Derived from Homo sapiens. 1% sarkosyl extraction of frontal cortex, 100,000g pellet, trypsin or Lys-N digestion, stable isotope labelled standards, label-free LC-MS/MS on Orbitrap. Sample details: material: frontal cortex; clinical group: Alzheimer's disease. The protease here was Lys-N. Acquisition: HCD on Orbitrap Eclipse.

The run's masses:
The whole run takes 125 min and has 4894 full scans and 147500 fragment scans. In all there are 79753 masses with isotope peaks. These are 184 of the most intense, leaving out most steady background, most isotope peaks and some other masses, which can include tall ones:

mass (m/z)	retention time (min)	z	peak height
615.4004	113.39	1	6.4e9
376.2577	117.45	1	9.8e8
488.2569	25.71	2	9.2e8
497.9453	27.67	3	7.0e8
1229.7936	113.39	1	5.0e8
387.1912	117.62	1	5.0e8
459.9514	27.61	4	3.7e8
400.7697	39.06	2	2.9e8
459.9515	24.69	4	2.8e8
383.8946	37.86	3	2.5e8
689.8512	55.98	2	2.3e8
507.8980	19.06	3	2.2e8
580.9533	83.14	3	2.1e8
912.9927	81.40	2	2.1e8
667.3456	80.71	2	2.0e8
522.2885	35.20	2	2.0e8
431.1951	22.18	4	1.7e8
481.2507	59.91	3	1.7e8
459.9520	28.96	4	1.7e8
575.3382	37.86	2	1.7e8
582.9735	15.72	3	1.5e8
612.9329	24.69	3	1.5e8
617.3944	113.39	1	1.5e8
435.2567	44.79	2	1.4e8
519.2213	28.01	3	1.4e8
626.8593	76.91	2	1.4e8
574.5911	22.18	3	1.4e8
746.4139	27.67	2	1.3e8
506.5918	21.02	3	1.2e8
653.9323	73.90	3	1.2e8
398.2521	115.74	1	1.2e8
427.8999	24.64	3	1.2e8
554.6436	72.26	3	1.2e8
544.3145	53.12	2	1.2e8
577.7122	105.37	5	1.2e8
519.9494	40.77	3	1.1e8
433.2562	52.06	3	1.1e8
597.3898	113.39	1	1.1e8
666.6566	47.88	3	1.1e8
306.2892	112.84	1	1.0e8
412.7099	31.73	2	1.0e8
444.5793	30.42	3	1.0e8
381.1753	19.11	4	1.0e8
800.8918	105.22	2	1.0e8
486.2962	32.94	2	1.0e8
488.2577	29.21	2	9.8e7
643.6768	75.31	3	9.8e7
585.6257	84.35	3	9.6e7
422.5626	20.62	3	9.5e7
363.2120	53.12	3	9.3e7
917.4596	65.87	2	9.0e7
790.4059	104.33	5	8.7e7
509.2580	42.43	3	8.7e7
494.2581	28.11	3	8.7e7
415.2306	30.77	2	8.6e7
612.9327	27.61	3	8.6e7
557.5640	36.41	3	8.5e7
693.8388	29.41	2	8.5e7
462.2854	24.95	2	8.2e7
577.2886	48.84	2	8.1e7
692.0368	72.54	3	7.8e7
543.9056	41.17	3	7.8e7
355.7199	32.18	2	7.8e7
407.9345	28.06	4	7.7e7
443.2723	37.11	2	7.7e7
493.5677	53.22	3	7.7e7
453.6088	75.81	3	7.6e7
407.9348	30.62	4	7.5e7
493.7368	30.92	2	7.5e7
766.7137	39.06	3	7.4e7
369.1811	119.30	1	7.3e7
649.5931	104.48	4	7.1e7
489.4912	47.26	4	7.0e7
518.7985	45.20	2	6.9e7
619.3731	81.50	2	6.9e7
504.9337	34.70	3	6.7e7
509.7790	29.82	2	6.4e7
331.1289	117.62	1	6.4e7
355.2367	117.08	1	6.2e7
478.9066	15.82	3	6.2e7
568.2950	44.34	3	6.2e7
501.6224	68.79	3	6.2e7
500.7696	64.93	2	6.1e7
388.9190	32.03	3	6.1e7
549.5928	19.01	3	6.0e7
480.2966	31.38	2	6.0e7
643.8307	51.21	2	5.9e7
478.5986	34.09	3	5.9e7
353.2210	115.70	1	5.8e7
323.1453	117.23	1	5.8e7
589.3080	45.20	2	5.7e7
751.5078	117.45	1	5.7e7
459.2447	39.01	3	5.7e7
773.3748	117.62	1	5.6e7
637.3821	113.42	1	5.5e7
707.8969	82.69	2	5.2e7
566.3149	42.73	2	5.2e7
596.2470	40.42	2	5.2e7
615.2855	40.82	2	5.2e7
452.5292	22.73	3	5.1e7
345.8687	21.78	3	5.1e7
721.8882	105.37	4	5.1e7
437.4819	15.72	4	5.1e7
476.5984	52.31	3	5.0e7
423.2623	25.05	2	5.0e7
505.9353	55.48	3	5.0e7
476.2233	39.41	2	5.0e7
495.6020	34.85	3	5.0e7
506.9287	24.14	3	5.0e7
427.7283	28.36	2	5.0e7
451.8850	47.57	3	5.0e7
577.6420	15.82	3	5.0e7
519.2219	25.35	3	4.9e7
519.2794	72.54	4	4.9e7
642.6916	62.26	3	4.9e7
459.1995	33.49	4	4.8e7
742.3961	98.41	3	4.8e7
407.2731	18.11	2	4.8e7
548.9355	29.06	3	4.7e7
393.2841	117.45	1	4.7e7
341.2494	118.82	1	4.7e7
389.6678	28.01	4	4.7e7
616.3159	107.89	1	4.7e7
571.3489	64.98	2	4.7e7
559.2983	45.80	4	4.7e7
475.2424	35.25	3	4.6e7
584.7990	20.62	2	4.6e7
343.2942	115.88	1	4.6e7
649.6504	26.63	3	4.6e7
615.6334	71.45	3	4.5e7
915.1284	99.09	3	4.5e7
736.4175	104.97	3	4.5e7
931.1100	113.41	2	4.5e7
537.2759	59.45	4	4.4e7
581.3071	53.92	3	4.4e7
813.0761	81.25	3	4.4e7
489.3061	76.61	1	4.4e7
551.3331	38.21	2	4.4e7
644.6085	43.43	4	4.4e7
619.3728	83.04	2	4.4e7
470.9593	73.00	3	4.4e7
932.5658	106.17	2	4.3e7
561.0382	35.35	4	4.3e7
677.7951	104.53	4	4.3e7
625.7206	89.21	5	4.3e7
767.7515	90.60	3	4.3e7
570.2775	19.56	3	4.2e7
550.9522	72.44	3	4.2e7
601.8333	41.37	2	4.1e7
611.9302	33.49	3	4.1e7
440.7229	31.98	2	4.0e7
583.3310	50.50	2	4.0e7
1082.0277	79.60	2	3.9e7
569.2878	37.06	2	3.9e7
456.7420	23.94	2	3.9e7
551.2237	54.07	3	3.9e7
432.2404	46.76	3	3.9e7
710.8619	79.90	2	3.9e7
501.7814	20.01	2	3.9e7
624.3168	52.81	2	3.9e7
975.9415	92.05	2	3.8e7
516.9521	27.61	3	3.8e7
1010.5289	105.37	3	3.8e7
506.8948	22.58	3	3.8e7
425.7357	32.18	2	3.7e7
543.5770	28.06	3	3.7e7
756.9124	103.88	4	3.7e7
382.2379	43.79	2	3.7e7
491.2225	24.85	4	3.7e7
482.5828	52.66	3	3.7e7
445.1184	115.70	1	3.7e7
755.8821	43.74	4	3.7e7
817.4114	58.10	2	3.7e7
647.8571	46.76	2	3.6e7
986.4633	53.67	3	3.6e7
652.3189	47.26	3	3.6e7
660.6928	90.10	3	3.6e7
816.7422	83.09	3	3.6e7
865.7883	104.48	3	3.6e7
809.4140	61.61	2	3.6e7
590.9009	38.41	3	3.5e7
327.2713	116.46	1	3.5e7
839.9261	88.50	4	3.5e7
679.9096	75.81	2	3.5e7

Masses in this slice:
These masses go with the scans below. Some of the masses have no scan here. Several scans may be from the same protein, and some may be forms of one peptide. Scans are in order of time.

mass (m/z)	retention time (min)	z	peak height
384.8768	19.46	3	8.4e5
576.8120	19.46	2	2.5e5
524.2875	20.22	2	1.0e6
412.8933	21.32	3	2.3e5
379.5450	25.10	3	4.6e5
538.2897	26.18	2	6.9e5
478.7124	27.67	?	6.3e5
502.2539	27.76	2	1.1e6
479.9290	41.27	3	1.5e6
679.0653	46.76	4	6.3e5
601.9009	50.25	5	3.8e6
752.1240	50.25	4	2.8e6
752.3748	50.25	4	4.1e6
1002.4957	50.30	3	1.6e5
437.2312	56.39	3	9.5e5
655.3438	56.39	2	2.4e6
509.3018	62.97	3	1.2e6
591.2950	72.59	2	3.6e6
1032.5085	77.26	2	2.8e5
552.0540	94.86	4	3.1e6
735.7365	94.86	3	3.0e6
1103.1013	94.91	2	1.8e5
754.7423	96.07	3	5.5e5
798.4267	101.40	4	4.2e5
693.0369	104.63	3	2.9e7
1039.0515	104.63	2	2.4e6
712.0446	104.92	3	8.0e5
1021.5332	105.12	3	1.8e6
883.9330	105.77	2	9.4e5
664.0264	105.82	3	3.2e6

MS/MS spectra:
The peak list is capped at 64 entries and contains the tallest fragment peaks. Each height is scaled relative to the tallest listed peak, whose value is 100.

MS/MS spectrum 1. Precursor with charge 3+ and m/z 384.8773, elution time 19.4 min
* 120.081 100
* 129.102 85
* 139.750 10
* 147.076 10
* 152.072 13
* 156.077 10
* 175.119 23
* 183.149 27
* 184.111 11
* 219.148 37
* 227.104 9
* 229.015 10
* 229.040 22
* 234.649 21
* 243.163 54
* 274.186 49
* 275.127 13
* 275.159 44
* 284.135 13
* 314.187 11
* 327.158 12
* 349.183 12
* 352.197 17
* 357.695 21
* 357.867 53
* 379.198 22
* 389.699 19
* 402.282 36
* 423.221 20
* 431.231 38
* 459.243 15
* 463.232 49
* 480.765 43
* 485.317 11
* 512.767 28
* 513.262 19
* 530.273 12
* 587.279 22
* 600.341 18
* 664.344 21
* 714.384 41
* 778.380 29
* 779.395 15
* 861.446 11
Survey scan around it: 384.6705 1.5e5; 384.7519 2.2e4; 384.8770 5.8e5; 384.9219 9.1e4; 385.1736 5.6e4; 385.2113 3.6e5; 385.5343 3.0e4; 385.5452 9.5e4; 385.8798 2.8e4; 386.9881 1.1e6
Assignment: KVFNDM[Oxidation]KVR, 99%
Protein: Cofilin-1 (CFL1, P23528) (or a close relative)
Interpreted peaks: y1+ at 175.119, y2+ at 274.186, y3+ at 402.282, y4++ at 275.159, y5+ at 664.344, y6+ at 778.380, y6++ at 389.699, y7++ at 463.232, y8++ at 512.767, y4-CH4SO+ at 485.317, y4-CH4SO++ at 243.163, y5-CH4SO+ at 600.341, y6-CH4SO+ at 714.384, y6-CH4SO++ at 357.695, y7-CH4SO++ at 431.231, y8-CH4SO++ at 480.765, b5-NH3+ at 587.279, precursor-NH3+++ at 379.198, imm. F at 120.081

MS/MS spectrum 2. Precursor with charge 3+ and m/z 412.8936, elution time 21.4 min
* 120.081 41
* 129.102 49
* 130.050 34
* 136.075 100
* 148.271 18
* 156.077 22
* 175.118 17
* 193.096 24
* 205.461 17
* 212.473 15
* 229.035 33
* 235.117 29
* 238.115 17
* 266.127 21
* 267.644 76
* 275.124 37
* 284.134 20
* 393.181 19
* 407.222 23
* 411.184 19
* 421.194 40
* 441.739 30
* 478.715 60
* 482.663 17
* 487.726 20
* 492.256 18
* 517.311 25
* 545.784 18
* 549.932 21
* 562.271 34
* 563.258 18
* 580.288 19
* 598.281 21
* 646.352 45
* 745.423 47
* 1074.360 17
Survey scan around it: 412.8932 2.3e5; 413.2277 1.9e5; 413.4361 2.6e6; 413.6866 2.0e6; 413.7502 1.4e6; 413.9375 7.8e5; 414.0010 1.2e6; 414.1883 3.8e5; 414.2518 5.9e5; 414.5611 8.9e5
Assignment: KEPHVEQITR, 99%
Protein: Peroxynitrite isomerase THAP4 (THAP4, Q8WY91)
Interpreted peaks: y1+ at 175.118, y4+ at 517.311, y5+ at 646.352, y6+ at 745.423, y7++ at 441.739, b4+ at 492.256, y9-H2O++ at 545.784, b4-NH3++ at 238.115, precursor-NH3+++ at 407.222

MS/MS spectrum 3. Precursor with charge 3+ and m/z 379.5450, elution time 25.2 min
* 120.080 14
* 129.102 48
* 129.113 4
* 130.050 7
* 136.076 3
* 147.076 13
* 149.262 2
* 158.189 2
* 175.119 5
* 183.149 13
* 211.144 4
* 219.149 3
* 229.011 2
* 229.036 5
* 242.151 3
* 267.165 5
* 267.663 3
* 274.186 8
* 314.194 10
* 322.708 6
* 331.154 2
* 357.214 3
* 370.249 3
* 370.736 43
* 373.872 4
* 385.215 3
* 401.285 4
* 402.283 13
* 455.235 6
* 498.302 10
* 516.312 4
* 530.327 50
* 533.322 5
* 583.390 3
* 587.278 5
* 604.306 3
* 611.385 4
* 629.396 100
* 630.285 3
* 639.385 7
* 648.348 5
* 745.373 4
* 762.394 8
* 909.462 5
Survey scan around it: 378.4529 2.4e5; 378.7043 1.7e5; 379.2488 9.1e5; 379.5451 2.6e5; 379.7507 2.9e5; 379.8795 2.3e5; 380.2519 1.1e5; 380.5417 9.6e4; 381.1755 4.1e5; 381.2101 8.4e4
Relative to scan 1, the neutral mass is about 16.00 Da lighter. Shared peaks include scan 1's y1+, y2+ and y3+. Shifted by that mass, divided by the ion's charge: scan 1's y4++ to 267.165, y5+ to 648.348, y6+ to 762.394, y7++ to 455.235.
Assignment: KVFNDMKVR, 99%
Protein: Cofilin-1 (CFL1, P23528) (or a close relative)
Interpreted peaks: y1+ at 175.119, y2+ at 274.186, y3+ at 402.283, y4+ at 533.322, y4++ at 267.165, y5+ at 648.348, y6+ at 762.394, y7+ at 909.462, y7++ at 455.235, b5+ at 604.306, y6-NH3+ at 745.373, b2-NH3+ at 211.144, b5-NH3+ at 587.278, precursor-NH3+++ at 373.872, imm. F at 120.080, imm. R at 129.113

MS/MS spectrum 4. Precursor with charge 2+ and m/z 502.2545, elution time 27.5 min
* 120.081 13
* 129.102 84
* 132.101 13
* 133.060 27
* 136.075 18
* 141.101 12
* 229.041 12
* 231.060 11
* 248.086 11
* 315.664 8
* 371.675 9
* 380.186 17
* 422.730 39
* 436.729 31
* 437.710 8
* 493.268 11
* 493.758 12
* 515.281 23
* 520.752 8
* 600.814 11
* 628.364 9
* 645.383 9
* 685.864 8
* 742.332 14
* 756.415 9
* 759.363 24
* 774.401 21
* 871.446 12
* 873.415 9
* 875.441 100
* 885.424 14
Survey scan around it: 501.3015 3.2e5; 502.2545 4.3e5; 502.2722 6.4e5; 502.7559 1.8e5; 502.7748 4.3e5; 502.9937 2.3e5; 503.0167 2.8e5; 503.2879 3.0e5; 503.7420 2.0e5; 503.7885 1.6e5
Assignment: KIGTDIQDN, 99%
Protein: Farnesyl pyrophosphate synthase (FDPS, P14324)
Interpreted peaks: y1+ at 133.060, y2+ at 248.086, b5+ at 515.281, b6+ at 628.364, b7+ at 756.415, b8+ at 871.446, y2-NH3+ at 231.060

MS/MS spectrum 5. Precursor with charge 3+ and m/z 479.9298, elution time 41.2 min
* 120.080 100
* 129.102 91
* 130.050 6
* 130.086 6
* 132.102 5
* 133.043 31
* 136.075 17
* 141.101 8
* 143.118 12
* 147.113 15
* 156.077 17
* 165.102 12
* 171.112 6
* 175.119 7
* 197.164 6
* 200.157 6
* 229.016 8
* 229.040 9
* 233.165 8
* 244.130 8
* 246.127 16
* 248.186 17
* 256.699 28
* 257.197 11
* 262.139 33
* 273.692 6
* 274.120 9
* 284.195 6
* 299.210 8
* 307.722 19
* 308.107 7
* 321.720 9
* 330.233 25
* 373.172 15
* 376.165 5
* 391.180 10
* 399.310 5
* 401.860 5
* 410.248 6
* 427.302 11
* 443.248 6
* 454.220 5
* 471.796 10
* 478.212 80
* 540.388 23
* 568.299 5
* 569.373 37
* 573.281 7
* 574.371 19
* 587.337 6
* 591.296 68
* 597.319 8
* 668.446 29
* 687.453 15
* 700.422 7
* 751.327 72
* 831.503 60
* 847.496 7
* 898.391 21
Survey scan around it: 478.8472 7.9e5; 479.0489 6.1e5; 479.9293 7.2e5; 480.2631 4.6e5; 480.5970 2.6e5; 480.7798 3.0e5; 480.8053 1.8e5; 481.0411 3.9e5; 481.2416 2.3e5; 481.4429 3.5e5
Assignment: KKAVLFC[Carbamidomethyl]LSEDK, 99%
Protein: Cofilin-1 (CFL1, P23528)
Interpreted peaks: y1+ at 147.113, y2+ at 262.139, y3+ at 391.180, y4+ at 478.212, y5+ at 591.296, y6+ at 751.327, y6++ at 376.165, y7+ at 898.391, b2+ at 257.197, b2++ at 129.102, b4+ at 427.302, b5+ at 540.388, b6+ at 687.453, y1-NH3+ at 130.086, y2-H2O+ at 244.130, y3-H2O+ at 373.172, y5-H2O+ at 573.281, a4+ at 399.310, internal AV-CO at 143.118, internal AV at 171.112, internal C[Carbamidomethyl]L-CO at 246.127, internal C[Carbamidomethyl]L at 274.120, internal AVL at 284.195, internal FC[Carbamidomethyl] at 308.107, imm. F at 120.080, imm. C(cam) at 133.043

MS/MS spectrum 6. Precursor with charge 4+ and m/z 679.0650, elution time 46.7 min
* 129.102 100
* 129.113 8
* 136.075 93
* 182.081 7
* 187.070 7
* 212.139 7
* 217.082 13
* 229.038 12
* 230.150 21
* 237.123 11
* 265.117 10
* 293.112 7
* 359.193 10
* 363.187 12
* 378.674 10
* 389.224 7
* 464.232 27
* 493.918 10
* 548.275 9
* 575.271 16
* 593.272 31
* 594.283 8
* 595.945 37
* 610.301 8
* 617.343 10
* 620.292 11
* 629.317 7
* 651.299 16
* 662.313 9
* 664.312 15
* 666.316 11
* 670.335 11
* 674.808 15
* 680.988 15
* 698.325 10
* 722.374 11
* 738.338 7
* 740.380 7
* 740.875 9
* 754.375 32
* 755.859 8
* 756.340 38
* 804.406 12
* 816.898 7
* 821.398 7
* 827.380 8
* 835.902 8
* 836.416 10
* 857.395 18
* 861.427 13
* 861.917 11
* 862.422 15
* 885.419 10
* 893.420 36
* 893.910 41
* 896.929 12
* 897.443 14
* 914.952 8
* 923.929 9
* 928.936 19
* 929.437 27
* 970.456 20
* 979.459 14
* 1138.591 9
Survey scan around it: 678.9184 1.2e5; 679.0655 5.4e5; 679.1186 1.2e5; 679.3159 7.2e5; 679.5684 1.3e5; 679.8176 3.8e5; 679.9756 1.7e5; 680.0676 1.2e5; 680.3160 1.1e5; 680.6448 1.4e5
Assignment: KM[Oxidation]LPDKDC[Carbamidomethyl]RYALYDATYETKES, 90%
Protein: Cofilin-1 (CFL1, P23528)
Interpreted peaks: y3+ at 363.187, y4+ at 464.232, y5+ at 593.272, y6+ at 756.340, y6++ at 378.674, y7+ at 857.395, b3+ at 389.224, b10++ at 662.313, b12++ at 754.375, b13++ at 835.902, b14++ at 893.420, b14+++ at 595.945, b15++ at 928.936, b16++ at 979.459, y2-H2O+ at 217.082, y5-H2O+ at 575.271, y6-H2O+ at 738.338, y11-H2O++ at 651.299, b2-CH4SO+ at 212.139, b7-NH3+ at 827.380, b16-H2O++ at 970.456, precursor-NH3++++ at 674.808, internal DA at 187.070, internal TK at 230.150, internal TY-CO at 237.123, internal TY at 265.117, internal YE at 293.112, internal ETK at 359.193, imm. R at 129.113, imm. Y at 136.075, b15++ isotope at 929.437

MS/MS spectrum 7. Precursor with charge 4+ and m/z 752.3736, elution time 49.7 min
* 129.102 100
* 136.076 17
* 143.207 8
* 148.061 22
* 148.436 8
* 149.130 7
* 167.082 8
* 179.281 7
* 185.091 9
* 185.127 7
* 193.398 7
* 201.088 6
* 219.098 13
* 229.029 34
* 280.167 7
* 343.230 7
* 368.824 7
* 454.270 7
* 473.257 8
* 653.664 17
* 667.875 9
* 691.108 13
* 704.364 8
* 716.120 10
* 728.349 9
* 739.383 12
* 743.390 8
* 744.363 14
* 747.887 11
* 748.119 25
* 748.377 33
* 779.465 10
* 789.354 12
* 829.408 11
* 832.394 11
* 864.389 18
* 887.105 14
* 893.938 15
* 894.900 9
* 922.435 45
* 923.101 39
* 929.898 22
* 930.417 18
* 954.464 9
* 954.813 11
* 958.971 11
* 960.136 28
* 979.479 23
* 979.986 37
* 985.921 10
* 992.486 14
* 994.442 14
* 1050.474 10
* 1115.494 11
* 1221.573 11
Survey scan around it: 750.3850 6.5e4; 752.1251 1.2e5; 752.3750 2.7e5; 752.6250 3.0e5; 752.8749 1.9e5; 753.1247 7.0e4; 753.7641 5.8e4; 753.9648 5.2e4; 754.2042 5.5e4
Assignment: KLTGIKHELQAN[Deamidated]C[Carbamidomethyl]YEEVKDRC[Carbamidomethyl]TLAE, 90%
Protein: Cofilin-1 (CFL1, P23528)
Interpreted peaks: y1+ at 148.061, y2+ at 219.098, y7+ at 864.389, y8+ at 992.486, y15++ at 929.898, y17++ at 1050.474, y19+++ at 789.354, y23+++ at 922.435, y24+++ at 960.136, b3+ at 343.230, b8++ at 454.270, b12++ at 667.875, b13++ at 747.887, b14++ at 829.408, b15++ at 893.938, y2-H2O+ at 201.088, b13-NH3++ at 739.383, precursor-NH3++++ at 748.119, imm. Y at 136.076, precursor-NH3++++ isotope at 748.377

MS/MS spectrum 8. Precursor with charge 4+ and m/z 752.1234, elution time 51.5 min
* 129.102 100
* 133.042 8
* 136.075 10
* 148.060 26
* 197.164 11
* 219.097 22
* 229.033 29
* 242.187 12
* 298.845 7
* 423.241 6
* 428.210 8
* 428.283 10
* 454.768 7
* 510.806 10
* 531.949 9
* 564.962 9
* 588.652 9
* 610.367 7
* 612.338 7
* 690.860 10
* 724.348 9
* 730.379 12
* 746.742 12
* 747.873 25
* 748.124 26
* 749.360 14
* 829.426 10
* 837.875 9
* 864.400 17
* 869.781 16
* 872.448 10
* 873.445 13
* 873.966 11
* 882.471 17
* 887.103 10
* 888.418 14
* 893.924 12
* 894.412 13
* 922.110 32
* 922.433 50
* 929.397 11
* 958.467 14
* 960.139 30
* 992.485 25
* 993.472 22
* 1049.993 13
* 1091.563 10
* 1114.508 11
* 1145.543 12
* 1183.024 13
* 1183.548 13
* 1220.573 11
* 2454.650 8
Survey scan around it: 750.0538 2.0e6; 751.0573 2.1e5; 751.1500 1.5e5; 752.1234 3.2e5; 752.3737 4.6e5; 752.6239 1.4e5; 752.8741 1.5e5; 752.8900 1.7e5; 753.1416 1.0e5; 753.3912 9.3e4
Relative to scan 7, the neutral mass is about 1.00 Da lighter. Shared peaks include that scan's y1+, y2+, y7+ and y8+. Shifted by that mass, divided by the ion's charge: scan 7's y15++ to 929.397, y17++ to 1049.993, y23+++ to 922.110.
Assignment: KLTGIKHELQANC[Carbamidomethyl]YEEVKDRC[Carbamidomethyl]TLAE, 99%
Protein: Cofilin-1 (CFL1, P23528)
Interpreted peaks: y1+ at 148.060, y2+ at 219.097, y6+ at 749.360, y7+ at 864.400, y8+ at 992.485, y9+ at 1091.563, y10+ at 1220.573, y15++ at 929.397, y17++ at 1049.993, y18++ at 1114.508, y19++ at 1183.024, y22+++ at 888.418, y23+++ at 922.110, b2+ at 242.187, b9++ at 510.806, b11++ at 610.367, precursor-NH3++++ at 747.873, imm. C(cam) at 133.042, imm. Y at 136.075, precursor-NH3++++ isotope at 748.124

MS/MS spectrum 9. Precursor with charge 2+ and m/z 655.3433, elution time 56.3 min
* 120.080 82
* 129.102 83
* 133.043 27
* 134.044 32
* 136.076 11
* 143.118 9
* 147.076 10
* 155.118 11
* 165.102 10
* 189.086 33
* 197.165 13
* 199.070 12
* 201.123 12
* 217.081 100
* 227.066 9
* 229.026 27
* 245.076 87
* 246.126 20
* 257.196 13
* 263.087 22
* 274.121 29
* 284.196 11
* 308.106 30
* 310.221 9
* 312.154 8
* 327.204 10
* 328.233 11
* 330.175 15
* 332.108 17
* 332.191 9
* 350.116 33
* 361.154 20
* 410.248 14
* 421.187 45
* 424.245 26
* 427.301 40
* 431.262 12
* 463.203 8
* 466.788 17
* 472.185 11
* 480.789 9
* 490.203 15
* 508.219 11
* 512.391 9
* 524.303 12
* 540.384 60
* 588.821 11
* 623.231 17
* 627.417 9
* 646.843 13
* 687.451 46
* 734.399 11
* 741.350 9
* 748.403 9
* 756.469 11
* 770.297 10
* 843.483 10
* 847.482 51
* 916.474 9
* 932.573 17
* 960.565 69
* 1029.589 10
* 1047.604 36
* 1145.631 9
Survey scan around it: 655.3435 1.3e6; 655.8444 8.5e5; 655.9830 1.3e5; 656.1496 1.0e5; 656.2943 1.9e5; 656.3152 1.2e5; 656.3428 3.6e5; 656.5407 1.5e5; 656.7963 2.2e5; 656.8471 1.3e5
Against scan 5, the neutral mass is about 128.10 Da lighter. The peaks in common include scan 5's b2+, b4+, b5+ and b6+. Shifted by that mass: that scan's y2+ to 134.044 (y1+ here), y3+ to 263.087 (y2+ here), y4+ to 350.116 (y3+ here), y5+ to 463.203 (y4+ here), y6+ to 623.231 (y5+ here).
Assignment: KKAVLFC[Carbamidomethyl]LSED, 99%
Protein: Cofilin-1 (CFL1, P23528)
Interpreted peaks: y1+ at 134.044, y2+ at 263.087, y3+ at 350.116, y4+ at 463.203, y5+ at 623.231, y6+ at 770.297, b2+ at 257.196, b3+ at 328.233, b4+ at 427.301, b5+ at 540.384, b6+ at 687.451, b7+ at 847.482, b7++ at 424.245, b8+ at 960.565, b8++ at 480.789, b9+ at 1047.604, b9++ at 524.303, b10++ at 588.821, y2-H2O+ at 245.076, y3-H2O+ at 332.108, b3-H2O+ at 310.221, b9-H2O+ at 1029.589, a5+ at 512.391, a8+ at 932.573, internal SE-CO at 189.086, internal SE-H2O at 199.070, internal LS at 201.123, internal SE at 217.081, internal C[Carbamidomethyl]L-CO at 246.126, internal C[Carbamidomethyl]L at 274.121, internal AVL at 284.196, internal FC[Carbamidomethyl] at 308.106, internal C[Carbamidomethyl]LS at 361.154, internal LFC[Carbamidomethyl] at 421.187, internal AVLF at 431.262, internal FC[Carbamidomethyl]LS at 508.219, imm. F at 120.080, imm. C(cam) at 133.043

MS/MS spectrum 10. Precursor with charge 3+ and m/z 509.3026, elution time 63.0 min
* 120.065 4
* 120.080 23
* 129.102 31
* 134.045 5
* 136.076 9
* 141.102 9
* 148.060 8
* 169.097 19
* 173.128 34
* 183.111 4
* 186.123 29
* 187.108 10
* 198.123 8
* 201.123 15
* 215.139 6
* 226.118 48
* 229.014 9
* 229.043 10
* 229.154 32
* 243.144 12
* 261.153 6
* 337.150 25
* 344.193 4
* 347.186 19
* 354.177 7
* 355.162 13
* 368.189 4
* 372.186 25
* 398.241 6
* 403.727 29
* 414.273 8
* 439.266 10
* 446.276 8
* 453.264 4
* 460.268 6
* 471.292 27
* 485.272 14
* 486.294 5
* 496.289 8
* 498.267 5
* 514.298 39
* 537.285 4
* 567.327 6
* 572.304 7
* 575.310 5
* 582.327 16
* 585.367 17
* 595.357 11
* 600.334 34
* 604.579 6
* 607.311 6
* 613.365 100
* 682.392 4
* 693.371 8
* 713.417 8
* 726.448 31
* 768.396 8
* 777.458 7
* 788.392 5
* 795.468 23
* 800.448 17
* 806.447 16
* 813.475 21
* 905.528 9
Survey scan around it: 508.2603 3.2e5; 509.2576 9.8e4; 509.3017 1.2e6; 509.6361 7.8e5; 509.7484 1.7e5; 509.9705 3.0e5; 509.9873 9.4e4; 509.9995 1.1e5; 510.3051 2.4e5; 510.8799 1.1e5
Assignment: KLGGSAVISLEGK[Carbamidomethyl]PL, 70%
Protein: Cofilin-1 (CFL1, P23528), if the peptide is right
Interpreted peaks: y2+ at 229.154, y3+ at 414.273, y4+ at 471.292, y5+ at 600.334, y6+ at 713.417, y7+ at 800.448, b6+ at 514.298, b7+ at 613.365, b8+ at 726.448, b9+ at 813.475, y5-H2O+ at 582.327, b3-H2O++ at 141.102, b6-H2O+ at 496.289, b7-H2O+ at 595.357, b9-H2O+ at 795.468, b9-H2O++ at 398.241, a7+ at 585.367, internal IS-CO at 173.128, internal IS-H2O at 183.111, internal IS at 201.123, internal GK[Carbamidomethyl] at 243.144, internal EGK[Carbamidomethyl]-H2O at 354.177, internal EGK[Carbamidomethyl] at 372.186, internal LEGK[Carbamidomethyl] at 485.272

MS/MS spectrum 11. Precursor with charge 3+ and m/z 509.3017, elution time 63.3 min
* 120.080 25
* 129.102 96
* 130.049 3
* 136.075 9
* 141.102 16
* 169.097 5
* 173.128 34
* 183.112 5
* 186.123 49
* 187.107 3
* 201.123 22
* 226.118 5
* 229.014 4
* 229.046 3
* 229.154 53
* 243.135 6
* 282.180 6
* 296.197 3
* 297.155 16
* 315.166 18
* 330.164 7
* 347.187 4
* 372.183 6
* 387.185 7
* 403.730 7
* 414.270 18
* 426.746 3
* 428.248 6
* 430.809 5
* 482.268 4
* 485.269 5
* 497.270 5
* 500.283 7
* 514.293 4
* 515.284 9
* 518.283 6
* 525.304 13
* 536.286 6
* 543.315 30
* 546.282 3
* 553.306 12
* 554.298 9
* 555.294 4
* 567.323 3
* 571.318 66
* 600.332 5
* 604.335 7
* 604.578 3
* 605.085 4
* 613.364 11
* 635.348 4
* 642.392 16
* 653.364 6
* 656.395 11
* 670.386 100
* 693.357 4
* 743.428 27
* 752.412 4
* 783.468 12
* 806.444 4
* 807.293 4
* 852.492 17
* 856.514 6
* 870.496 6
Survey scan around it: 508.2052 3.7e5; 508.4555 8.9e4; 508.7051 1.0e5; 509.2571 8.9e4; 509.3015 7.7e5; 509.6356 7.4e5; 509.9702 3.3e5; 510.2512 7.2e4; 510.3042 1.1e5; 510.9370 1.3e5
Assignment: [Carbamidomethyl]-KLGGSAVISLEGKPL, 80%; or K[Carbamidomethyl]LGGSAVISLEGKPL, 10%
Protein: Cofilin-1 (CFL1, P23528)
Interpreted peaks (first sequence): y2+ at 229.154, y4+ at 414.270, y5+ at 543.315, y6+ at 656.395, y7+ at 743.428, y8+ at 856.514, b1+ at 186.123, b5+ at 500.283, b6+ at 571.318, b7+ at 670.386, b8+ at 783.468, b9+ at 870.496, y5-H2O+ at 525.304, b2-NH3+ at 282.180, b2-H2O++ at 141.102, b5-H2O+ at 482.268, b6-H2O+ at 553.306, b7-NH3+ at 653.364, b9-H2O+ at 852.492, b9-H2O++ at 426.746, a7+ at 642.392, internal IS-CO at 173.128, internal IS-H2O at 183.112, internal IS at 201.123, internal LE at 243.135, internal EGK-H2O at 297.155, internal EGK at 315.166, internal SLE at 330.164, internal SLEG at 387.185, internal LEGK at 428.248

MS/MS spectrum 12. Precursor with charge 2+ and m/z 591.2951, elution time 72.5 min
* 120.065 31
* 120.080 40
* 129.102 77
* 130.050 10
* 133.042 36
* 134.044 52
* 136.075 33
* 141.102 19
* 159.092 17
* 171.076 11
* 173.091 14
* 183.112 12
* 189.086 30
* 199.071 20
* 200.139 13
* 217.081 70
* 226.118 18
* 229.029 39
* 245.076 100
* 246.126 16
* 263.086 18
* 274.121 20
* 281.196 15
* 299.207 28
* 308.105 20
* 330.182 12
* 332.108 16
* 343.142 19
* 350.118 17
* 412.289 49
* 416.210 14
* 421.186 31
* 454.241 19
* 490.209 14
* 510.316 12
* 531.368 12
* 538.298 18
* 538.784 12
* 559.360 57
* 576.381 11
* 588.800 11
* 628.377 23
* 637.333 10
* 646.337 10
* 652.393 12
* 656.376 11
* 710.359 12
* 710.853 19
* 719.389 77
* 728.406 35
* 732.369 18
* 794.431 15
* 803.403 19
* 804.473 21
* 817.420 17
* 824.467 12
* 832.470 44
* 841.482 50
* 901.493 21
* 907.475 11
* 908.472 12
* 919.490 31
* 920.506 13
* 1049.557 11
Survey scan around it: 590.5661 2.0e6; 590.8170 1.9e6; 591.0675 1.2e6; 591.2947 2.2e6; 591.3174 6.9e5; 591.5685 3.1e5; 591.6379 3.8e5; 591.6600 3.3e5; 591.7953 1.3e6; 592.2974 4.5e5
Relative to scan 9, this peptide measures about 128.10 Da lighter. The peaks in common include that scan's y1+, y2+ and y3+. Moved by the same mass: scan 9's b3+ to 200.139 (b2+ here), b4+ to 299.207 (b3+ here), b5+ to 412.289 (b4+ here), b6+ to 559.360 (b5+ here), b7+ to 719.389 (b6+ here).
Assignment: KAVLFC[Carbamidomethyl]LSED, 99%
Protein: Cofilin-1 (CFL1, P23528)
Interpreted peaks: y1+ at 134.044, y2+ at 263.086, y3+ at 350.118, b2+ at 200.139, b3+ at 299.207, b4+ at 412.289, b5+ at 559.360, b6+ at 719.389, b7+ at 832.470, y2-H2O+ at 245.076, y3-H2O+ at 332.108, b2-NH3+ at 183.112, b3-H2O+ at 281.196, b8-H2O+ at 901.493, a7+ at 804.473, internal LFC[Carbamidomethyl] at 421.186, imm. F at 120.080, imm. C(cam) at 133.042
Another precursor seems to contribute: KWIDIHNPATNEVIGRVPQAT/4 at m/z 590.57, with y1+ at 120.065, y4+ at 416.210, b5+ at 656.376, y7+ at 728.406, y8+ at 841.482, b7+ at 907.475

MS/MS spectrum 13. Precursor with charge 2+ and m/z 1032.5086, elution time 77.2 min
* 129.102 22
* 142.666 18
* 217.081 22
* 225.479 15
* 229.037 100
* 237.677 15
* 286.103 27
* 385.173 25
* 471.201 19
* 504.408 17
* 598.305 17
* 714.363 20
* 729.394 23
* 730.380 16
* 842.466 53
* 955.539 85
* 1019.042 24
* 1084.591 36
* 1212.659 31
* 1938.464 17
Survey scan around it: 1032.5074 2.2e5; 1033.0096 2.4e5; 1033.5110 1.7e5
Assignment: KELETQLLEQC[Carbamidomethyl]TVDTSVA, 60%
Protein: Actin-related protein 10 (ACTR10, Q9NZ32), if the peptide is right
Interpreted peaks: b7+ at 842.466, b8+ at 955.539, b9+ at 1084.591, b10+ at 1212.659, b10-NH3++ at 598.305

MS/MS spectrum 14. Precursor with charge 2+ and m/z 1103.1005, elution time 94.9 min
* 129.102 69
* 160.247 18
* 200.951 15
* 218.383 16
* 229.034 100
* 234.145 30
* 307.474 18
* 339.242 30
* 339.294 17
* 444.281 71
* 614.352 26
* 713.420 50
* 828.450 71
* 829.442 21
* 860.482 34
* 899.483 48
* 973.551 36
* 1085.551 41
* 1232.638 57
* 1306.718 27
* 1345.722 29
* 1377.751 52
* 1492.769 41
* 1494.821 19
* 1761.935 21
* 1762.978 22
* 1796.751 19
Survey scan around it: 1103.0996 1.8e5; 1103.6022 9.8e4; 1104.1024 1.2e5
Assignment: KKEDLVFIFWAPESAPLKS, 99%
Protein: Cofilin-1 (CFL1, P23528) (or a close relative)
Interpreted peaks: y2+ at 234.145, y4+ at 444.281, y8+ at 828.450, y9+ at 899.483, y10+ at 1085.551, y11+ at 1232.638, y12+ at 1345.722, y13+ at 1492.769, b5+ at 614.352, b6+ at 713.420, b7+ at 860.482, b10+ at 1306.718, b11+ at 1377.751, b15+ at 1761.935, internal PLK at 339.242

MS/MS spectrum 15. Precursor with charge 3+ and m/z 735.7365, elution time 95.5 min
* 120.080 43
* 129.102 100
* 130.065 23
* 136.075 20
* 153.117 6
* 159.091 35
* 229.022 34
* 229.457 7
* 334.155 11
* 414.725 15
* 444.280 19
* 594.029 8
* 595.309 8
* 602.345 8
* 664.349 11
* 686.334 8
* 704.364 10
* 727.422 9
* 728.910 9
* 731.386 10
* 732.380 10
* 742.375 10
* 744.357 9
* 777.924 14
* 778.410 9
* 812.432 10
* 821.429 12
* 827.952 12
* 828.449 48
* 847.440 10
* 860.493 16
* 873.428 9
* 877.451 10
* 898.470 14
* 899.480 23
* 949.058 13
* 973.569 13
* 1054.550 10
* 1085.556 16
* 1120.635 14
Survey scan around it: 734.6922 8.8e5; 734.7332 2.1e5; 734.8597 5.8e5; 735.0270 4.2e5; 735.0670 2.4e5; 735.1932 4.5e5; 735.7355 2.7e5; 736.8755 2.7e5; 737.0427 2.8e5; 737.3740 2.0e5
The same neutral mass as scan 14, in a different charge state. The peaks in common include that scan's y4+, y8+, y9+ and y10+.
Assignment: KKEDLVFIFWAPESAPLKS, 99%
Protein: Cofilin-1 (CFL1, P23528) (or a close relative)
Interpreted peaks: y4+ at 444.280, y6+ at 602.345, y7+ at 731.386, y8+ at 828.449, y8++ at 414.725, y9+ at 899.480, y10+ at 1085.556, b2++ at 129.102, b8+ at 973.569, b9+ at 1120.635, y12-H2O++ at 664.349, internal FW at 334.155, internal PESAPL at 595.309, imm. F at 120.080, imm. W at 159.091

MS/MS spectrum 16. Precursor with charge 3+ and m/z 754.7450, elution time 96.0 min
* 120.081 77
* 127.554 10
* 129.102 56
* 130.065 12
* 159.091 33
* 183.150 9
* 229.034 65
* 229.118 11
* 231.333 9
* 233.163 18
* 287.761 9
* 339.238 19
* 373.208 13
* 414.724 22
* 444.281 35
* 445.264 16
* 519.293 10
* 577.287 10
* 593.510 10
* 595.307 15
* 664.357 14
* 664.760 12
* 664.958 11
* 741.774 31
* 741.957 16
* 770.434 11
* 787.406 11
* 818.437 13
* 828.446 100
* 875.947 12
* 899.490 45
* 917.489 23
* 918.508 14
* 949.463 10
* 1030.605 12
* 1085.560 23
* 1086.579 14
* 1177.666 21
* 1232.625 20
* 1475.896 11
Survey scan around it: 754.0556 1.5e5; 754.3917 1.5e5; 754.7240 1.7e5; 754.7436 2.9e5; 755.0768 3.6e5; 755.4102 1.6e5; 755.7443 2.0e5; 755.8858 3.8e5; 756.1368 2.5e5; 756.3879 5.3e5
Assignment: KK[Carbamidomethyl]EDLVFIFWAPESAPLKS, 15%; or KKED[Carbamidomethyl]LVFIFWAPESAPLKS, 15%; or KKE[Carbamidomethyl]DLVFIFWAPESAPLKS, 10%
Protein: Cofilin-1 (CFL1, P23528) (or a close relative), if the peptide is right
Interpreted peaks (first sequence): y4+ at 444.281, y8+ at 828.446, y8++ at 414.724, y9+ at 899.490, y10+ at 1085.560, y11+ at 1232.625, b6+ at 770.434, b8+ at 1030.605, b9+ at 1177.666, y12-H2O++ at 664.357, internal DL at 229.118, internal PLK at 339.238, internal PESAPL at 595.307, imm. F at 120.081, imm. W at 159.091

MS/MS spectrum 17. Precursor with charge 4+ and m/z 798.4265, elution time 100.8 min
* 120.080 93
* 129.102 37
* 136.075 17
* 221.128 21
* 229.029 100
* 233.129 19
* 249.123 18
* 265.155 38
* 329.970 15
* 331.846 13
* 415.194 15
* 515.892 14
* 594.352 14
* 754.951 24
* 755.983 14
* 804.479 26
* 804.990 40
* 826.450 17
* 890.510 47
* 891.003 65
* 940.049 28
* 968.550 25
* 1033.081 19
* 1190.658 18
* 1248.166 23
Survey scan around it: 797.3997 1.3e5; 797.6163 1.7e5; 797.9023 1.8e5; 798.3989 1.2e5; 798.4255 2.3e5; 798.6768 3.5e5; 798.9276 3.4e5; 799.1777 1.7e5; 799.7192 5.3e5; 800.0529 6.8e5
Assignment: KKNIILEEGKEILVGDVGQTVDDPYATFV, 90%
Protein: Cofilin-1 (CFL1, P23528)
Interpreted peaks: y2+ at 265.155, b2++ at 129.102, b13++ at 754.951, b14++ at 804.479, b16++ at 890.510, b17++ at 940.049, b18++ at 968.550, internal TF-CO at 221.128, internal TF at 249.123, imm. F at 120.080, imm. Y at 136.075

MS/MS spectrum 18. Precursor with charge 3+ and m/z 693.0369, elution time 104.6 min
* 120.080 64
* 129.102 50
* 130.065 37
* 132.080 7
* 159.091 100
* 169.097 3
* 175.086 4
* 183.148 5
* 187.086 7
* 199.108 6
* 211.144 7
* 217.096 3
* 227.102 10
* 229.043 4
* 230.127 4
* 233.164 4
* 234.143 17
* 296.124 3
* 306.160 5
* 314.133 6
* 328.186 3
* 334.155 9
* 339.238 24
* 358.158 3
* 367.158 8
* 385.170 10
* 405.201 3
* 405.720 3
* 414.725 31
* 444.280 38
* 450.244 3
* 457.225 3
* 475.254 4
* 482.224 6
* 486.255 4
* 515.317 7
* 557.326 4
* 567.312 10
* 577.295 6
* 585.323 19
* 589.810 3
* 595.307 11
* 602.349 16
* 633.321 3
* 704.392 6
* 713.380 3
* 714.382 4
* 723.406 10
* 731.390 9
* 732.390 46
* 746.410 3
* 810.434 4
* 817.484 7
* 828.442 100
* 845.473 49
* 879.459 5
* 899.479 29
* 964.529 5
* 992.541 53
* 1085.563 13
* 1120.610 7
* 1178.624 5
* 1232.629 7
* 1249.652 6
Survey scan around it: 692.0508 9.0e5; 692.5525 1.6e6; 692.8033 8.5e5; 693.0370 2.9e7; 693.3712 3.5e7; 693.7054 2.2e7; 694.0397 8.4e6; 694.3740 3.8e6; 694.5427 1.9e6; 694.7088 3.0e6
Compared with scan 14, the neutral mass is about 128.10 Da lighter. Recurring here: scan 14's y2+, y4+, y8+, y9+, y10+ and y11+. Moved by the same mass: scan 14's b5+ to 486.255 (b4+ here), b6+ to 585.323 (b5+ here), b7+ to 732.390 (b6+ here), b10+ to 1178.624 (b9+ here), b11+ to 1249.652 (b10+ here).
Assignment: KEDLVFIFWAPESAPLKS, 99%
Protein: Cofilin-1 (CFL1, P23528) (or a close relative)
Interpreted peaks: y2+ at 234.143, y4+ at 444.280, y5+ at 515.317, y6+ at 602.349, y7+ at 731.390, y8+ at 828.442, y8++ at 414.725, y9+ at 899.479, y9++ at 450.244, y10+ at 1085.563, y11+ at 1232.629, b4+ at 486.255, b5+ at 585.323, b6+ at 732.390, b7+ at 845.473, b8+ at 992.541, b9+ at 1178.624, b9++ at 589.810, b10+ at 1249.652, y7-H2O+ at 713.380, y8-H2O+ at 810.434, y8-H2O++ at 405.720, b5-H2O+ at 567.312, b6-H2O+ at 714.382, a5+ at 557.326, a6+ at 704.392, a7+ at 817.484, internal AP at 169.097, internal PL-CO at 183.148, internal PE-CO at 199.108, internal PL at 211.144, internal PE at 227.102, internal PES-H2O at 296.124, internal FW-CO at 306.160, internal PES at 314.133, internal DLV at 328.186, internal FW at 334.155, internal PLK at 339.238, internal EDL at 358.158, internal APES at 385.170, internal EDLV at 457.225, internal DLVF at 475.254, internal PESAP at 482.224, internal PESAPL at 595.307, imm. F at 120.080, imm. W at 159.091

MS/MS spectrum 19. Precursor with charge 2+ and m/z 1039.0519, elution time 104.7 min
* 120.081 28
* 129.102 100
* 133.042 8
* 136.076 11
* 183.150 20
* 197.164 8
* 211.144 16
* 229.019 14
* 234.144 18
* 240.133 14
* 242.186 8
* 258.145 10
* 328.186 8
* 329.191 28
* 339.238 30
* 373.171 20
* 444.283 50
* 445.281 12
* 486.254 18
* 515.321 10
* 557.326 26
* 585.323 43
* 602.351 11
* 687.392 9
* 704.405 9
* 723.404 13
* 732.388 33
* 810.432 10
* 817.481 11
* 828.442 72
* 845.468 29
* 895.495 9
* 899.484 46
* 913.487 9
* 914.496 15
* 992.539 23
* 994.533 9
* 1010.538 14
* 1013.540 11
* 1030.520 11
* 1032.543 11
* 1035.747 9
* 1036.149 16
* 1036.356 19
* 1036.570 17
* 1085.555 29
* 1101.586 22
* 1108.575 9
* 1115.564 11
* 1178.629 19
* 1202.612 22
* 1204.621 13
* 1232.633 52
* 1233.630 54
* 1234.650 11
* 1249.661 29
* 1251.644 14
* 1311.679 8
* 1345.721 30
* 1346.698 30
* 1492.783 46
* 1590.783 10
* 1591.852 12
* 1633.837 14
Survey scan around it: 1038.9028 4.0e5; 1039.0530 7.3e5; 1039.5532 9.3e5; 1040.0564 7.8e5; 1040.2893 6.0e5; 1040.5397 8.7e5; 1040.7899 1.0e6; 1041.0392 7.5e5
The same neutral mass as scan 18, in a different charge state and at about the same time. Recurring here: scan 18's y2+, y4+, y5+, y6+, y8+, y9+, y10+ and y11+.
Assignment: KEDLVFIFWAPESAPLKS, 99%
Protein: Cofilin-1 (CFL1, P23528) (or a close relative)
Interpreted peaks: y2+ at 234.144, y4+ at 444.283, y5+ at 515.321, y6+ at 602.351, y8+ at 828.442, y9+ at 899.484, y10+ at 1085.555, y11+ at 1232.633, y12+ at 1345.721, y13+ at 1492.783, y14+ at 1591.852, b2+ at 258.145, b3+ at 373.171, b4+ at 486.254, b5+ at 585.323, b6+ at 732.388, b7+ at 845.468, b8+ at 992.539, b9+ at 1178.629, b10+ at 1249.661, b11+ at 1346.698, b14+ at 1633.837, y8-H2O+ at 810.432, b2-H2O+ at 240.133, b16-H2O++ at 913.487, a5+ at 557.326, a7+ at 817.481, precursor-NH3++ at 1030.520, internal PL-CO at 183.150, internal PL at 211.144, internal LK at 242.186, internal DLV at 328.186, internal PLK at 339.238, imm. F at 120.081, y11+ isotope at 1233.630

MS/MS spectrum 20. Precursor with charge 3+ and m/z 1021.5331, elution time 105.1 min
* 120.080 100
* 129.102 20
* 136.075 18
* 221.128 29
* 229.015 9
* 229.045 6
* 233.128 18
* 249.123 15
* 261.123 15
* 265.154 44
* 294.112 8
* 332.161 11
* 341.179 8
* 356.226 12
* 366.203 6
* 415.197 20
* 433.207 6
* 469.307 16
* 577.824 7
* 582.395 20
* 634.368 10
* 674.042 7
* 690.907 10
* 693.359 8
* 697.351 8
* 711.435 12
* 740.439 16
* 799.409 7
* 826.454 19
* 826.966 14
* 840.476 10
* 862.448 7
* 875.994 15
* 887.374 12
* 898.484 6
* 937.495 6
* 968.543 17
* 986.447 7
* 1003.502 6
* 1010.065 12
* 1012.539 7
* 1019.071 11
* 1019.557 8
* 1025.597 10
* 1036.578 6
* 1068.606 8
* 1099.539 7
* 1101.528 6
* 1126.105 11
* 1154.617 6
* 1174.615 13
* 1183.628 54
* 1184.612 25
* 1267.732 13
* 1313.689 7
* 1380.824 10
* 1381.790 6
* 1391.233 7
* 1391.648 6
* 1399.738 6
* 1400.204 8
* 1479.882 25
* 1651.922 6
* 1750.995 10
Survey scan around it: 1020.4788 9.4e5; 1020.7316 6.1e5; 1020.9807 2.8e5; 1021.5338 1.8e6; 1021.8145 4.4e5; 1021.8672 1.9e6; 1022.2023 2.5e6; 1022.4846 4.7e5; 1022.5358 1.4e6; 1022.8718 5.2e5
Compared with scan 17, the neutral mass is about 128.10 Da lighter. Shared peaks include that scan's y2+. Moved by the same mass, divided by the ion's charge: that scan's b13++ to 690.907 (b12++ here), b14++ to 740.439 (b13++ here), b16++ to 826.454 (b15++ here), b17++ to 875.994 (b16++ here).
Assignment: KNIILEEGKEILVGDVGQTVDDPYATFV, 99%
Protein: Cofilin-1 (CFL1, P23528)
Interpreted peaks: y2+ at 265.154, y3+ at 366.203, y6+ at 697.351, b3+ at 356.226, b4+ at 469.307, b5+ at 582.395, b6+ at 711.435, b7+ at 840.476, b9+ at 1025.597, b10++ at 577.824, b11+ at 1267.732, b11++ at 634.368, b12+ at 1380.824, b12++ at 690.907, b13+ at 1479.882, b13++ at 740.439, b15+ at 1651.922, b15++ at 826.454, b16+ at 1750.995, b16++ at 875.994, b18++ at 968.543, b19++ at 1019.071, b20++ at 1068.606, b21++ at 1126.105, b22++ at 1183.628, b24++ at 1313.689, b26++ at 1399.738, b19-H2O++ at 1010.065, b22-H2O++ at 1174.615, b26-NH3++ at 1391.233, internal TF-CO at 221.128, internal PY-CO at 233.128, internal TF at 249.123, internal PY at 261.123, internal PYA at 332.161, internal PYAT at 433.207, imm. F at 120.080, imm. Y at 136.075

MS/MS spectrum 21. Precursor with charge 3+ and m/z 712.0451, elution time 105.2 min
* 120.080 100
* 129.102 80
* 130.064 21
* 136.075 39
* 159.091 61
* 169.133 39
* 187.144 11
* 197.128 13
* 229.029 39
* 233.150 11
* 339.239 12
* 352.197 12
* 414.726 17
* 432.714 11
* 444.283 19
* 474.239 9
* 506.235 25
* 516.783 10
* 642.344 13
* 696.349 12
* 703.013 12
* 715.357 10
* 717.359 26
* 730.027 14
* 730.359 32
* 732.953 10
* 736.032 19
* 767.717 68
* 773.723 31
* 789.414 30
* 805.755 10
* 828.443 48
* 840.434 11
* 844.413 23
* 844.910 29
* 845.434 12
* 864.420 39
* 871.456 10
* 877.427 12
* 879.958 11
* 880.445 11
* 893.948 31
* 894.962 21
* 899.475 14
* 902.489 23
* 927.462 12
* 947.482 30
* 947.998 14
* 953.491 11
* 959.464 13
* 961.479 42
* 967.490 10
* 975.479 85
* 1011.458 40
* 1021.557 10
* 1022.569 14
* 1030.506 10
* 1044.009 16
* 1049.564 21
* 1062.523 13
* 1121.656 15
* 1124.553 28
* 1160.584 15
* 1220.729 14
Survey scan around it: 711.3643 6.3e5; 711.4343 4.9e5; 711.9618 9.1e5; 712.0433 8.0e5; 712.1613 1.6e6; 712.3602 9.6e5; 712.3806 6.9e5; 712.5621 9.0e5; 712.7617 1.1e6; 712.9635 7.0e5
Assignment: KED[Carbamidomethyl]LVFIFWAPESAPLKS, 20%; or KE[Carbamidomethyl]DLVFIFWAPESAPLKS, 20%
Protein: Cofilin-1 (CFL1, P23528) (or a close relative), if the peptide is right
Interpreted peaks (first sequence): y4+ at 444.283, y8+ at 828.443, y8++ at 414.726, y9+ at 899.475, b5+ at 642.344, b6+ at 789.414, b7+ at 902.489, b8+ at 1049.564, internal PLK at 339.239, imm. F at 120.080, imm. W at 159.091

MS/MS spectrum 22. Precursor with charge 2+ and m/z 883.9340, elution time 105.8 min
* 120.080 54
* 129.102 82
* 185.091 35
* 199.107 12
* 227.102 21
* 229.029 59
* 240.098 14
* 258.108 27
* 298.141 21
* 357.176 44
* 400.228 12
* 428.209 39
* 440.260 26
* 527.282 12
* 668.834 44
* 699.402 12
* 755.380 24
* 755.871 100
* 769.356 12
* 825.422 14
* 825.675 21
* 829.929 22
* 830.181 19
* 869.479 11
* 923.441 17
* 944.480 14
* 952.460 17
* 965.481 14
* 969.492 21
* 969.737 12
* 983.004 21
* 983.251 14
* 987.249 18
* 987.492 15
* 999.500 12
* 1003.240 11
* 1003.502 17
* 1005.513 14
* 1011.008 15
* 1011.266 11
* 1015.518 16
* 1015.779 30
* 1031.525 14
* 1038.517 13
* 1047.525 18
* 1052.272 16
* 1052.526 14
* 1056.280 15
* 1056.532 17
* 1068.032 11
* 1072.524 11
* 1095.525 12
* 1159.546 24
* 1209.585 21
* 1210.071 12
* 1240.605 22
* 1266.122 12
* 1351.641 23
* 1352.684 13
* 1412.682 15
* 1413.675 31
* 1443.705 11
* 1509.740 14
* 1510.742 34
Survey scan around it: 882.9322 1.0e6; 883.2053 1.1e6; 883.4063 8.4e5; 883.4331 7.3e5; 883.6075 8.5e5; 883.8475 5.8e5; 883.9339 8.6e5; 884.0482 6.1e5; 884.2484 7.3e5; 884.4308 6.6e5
Assignment: [Acetyl]-ASGVAVSDGVIKVFNDM[Oxidation], 90%
Protein: Cofilin-1 (CFL1, P23528)
Interpreted peaks: y6+ at 769.356, y9+ at 1038.517, y11+ at 1240.605, y14+ at 1509.740, y14++ at 755.380, b3+ at 258.108, b4+ at 357.176, b5+ at 428.209, b6+ at 527.282, b3-H2O+ at 240.098, imm. F at 120.080

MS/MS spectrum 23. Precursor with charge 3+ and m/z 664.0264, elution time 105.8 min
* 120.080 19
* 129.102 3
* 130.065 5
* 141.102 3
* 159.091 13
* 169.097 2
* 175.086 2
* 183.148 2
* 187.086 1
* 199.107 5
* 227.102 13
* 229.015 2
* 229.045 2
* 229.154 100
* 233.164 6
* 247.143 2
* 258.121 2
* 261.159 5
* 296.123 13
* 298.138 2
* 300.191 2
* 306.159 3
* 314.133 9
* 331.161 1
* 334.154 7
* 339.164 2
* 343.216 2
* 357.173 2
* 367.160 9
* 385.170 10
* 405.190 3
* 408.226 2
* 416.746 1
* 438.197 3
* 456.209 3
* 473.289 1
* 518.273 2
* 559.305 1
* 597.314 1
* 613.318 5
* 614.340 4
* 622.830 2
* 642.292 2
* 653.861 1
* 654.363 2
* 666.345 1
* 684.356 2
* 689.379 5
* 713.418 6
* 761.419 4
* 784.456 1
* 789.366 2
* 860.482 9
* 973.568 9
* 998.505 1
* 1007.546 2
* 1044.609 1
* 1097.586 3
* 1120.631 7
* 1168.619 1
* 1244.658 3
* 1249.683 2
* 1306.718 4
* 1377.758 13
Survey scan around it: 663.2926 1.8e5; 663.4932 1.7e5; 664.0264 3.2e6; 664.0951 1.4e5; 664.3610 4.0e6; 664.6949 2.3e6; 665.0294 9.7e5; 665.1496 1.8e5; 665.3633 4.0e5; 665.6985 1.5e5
Compared with scan 14, the neutral mass is about 215.13 Da lighter. Recurring here: scan 14's b6+, b7+, b10+ and b11+. Moved by the same mass: that scan's y4+ to 229.154 (y2+ here), y8+ to 613.318 (y6+ here), y9+ to 684.356 (y7+ here).
Assignment: KKEDLVFIFWAPESAPL, 99%
Protein: Cofilin-1 (CFL1, P23528) (or a close relative)
Interpreted peaks: y2+ at 229.154, y3+ at 300.191, y6+ at 613.318, y7+ at 684.356, b2++ at 129.102, b6+ at 713.418, b7+ at 860.482, b8+ at 973.568, b9+ at 1120.631, b10+ at 1306.718, b10++ at 653.861, b11+ at 1377.758, b11++ at 689.379, y7-H2O+ at 666.345, internal AP-CO at 141.102, internal AP at 169.097, internal PE-CO at 199.107, internal PE at 227.102, internal FI-CO at 233.164, internal VF at 247.143, internal WA at 258.121, internal FI at 261.159, internal PES-H2O at 296.123, internal APE at 298.138, internal FW-CO at 306.159, internal PES at 314.133, internal FW at 334.154, internal APES at 385.170, internal FWA at 405.190, internal FIF at 408.226, internal IFWA at 518.273, imm. F at 120.080, imm. W at 159.091, b10++ isotope at 654.363

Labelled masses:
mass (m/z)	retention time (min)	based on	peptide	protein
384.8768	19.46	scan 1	KVFNDM[Oxidation]KVR	CFL1 (or a close relative)
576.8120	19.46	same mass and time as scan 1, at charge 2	KVFNDM[Oxidation]KVR	CFL1 (or a close relative)
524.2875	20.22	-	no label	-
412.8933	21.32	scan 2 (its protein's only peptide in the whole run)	KEPHVEQITR	THAP4 (rests on one peptide)
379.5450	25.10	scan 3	KVFNDMKVR	CFL1 (or a close relative)
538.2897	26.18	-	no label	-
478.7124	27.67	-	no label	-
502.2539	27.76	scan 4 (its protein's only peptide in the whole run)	KIGTDIQDN	FDPS (rests on one peptide)
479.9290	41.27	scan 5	KKAVLFC[Carbamidomethyl]LSEDK	CFL1
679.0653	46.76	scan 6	KM[Oxidation]LPDKDC[Carbamidomethyl]RYALYDATYETKES	CFL1
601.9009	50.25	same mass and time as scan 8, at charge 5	KLTGIKHELQANC[Carbamidomethyl]YEEVKDRC[Carbamidomethyl]TLAE	CFL1
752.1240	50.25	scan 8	KLTGIKHELQANC[Carbamidomethyl]YEEVKDRC[Carbamidomethyl]TLAE	CFL1
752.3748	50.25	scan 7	KLTGIKHELQAN[Deamidated]C[Carbamidomethyl]YEEVKDRC[Carbamidomethyl]TLAE	CFL1
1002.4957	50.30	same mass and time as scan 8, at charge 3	KLTGIKHELQANC[Carbamidomethyl]YEEVKDRC[Carbamidomethyl]TLAE	CFL1
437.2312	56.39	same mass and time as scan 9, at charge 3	KKAVLFC[Carbamidomethyl]LSED	CFL1
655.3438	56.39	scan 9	KKAVLFC[Carbamidomethyl]LSED	CFL1
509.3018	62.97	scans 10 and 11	[Carbamidomethyl]-KLGGSAVISLEGKPL (site uncertain)	CFL1
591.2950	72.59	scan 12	KAVLFC[Carbamidomethyl]LSED	CFL1
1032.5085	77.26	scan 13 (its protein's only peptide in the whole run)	KELETQLLEQC[Carbamidomethyl]TVDTSVA (uncertain)	ACTR10, if the peptide is right (rests on one peptide)
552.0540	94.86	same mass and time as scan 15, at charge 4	KKEDLVFIFWAPESAPLKS	CFL1 (or a close relative)
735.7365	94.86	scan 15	KKEDLVFIFWAPESAPLKS	CFL1 (or a close relative)
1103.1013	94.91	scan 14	KKEDLVFIFWAPESAPLKS	CFL1 (or a close relative)
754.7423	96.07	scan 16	KK[Carbamidomethyl]EDLVFIFWAPESAPLKS (only a guess)	CFL1 (or a close relative), if the peptide is right
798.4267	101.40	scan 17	KKNIILEEGKEILVGDVGQTVDDPYATFV	CFL1
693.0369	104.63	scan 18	KEDLVFIFWAPESAPLKS	CFL1 (or a close relative)
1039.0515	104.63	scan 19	KEDLVFIFWAPESAPLKS	CFL1 (or a close relative)
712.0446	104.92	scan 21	KED[Carbamidomethyl]LVFIFWAPESAPLKS (only a guess)	CFL1 (or a close relative), if the peptide is right
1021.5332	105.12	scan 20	KNIILEEGKEILVGDVGQTVDDPYATFV	CFL1
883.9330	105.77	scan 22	[Acetyl]-ASGVAVSDGVIKVFNDM[Oxidation]	CFL1
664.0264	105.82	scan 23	KKEDLVFIFWAPESAPL	CFL1 (or a close relative)

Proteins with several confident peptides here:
- Scans 1, 3, 5, 6, 7, 8, 9, 11, 12, 14, 15, 17, 18, 19, 20, 22 and 23: 13 peptides of Cofilin-1 (CFL1, P23528). These scans cover residues 2-21, 33-113 and 127-166 of its 166 residues. 4 of the peptides could also come from a close relative. Scans 10, 16 and 21 may belong here too.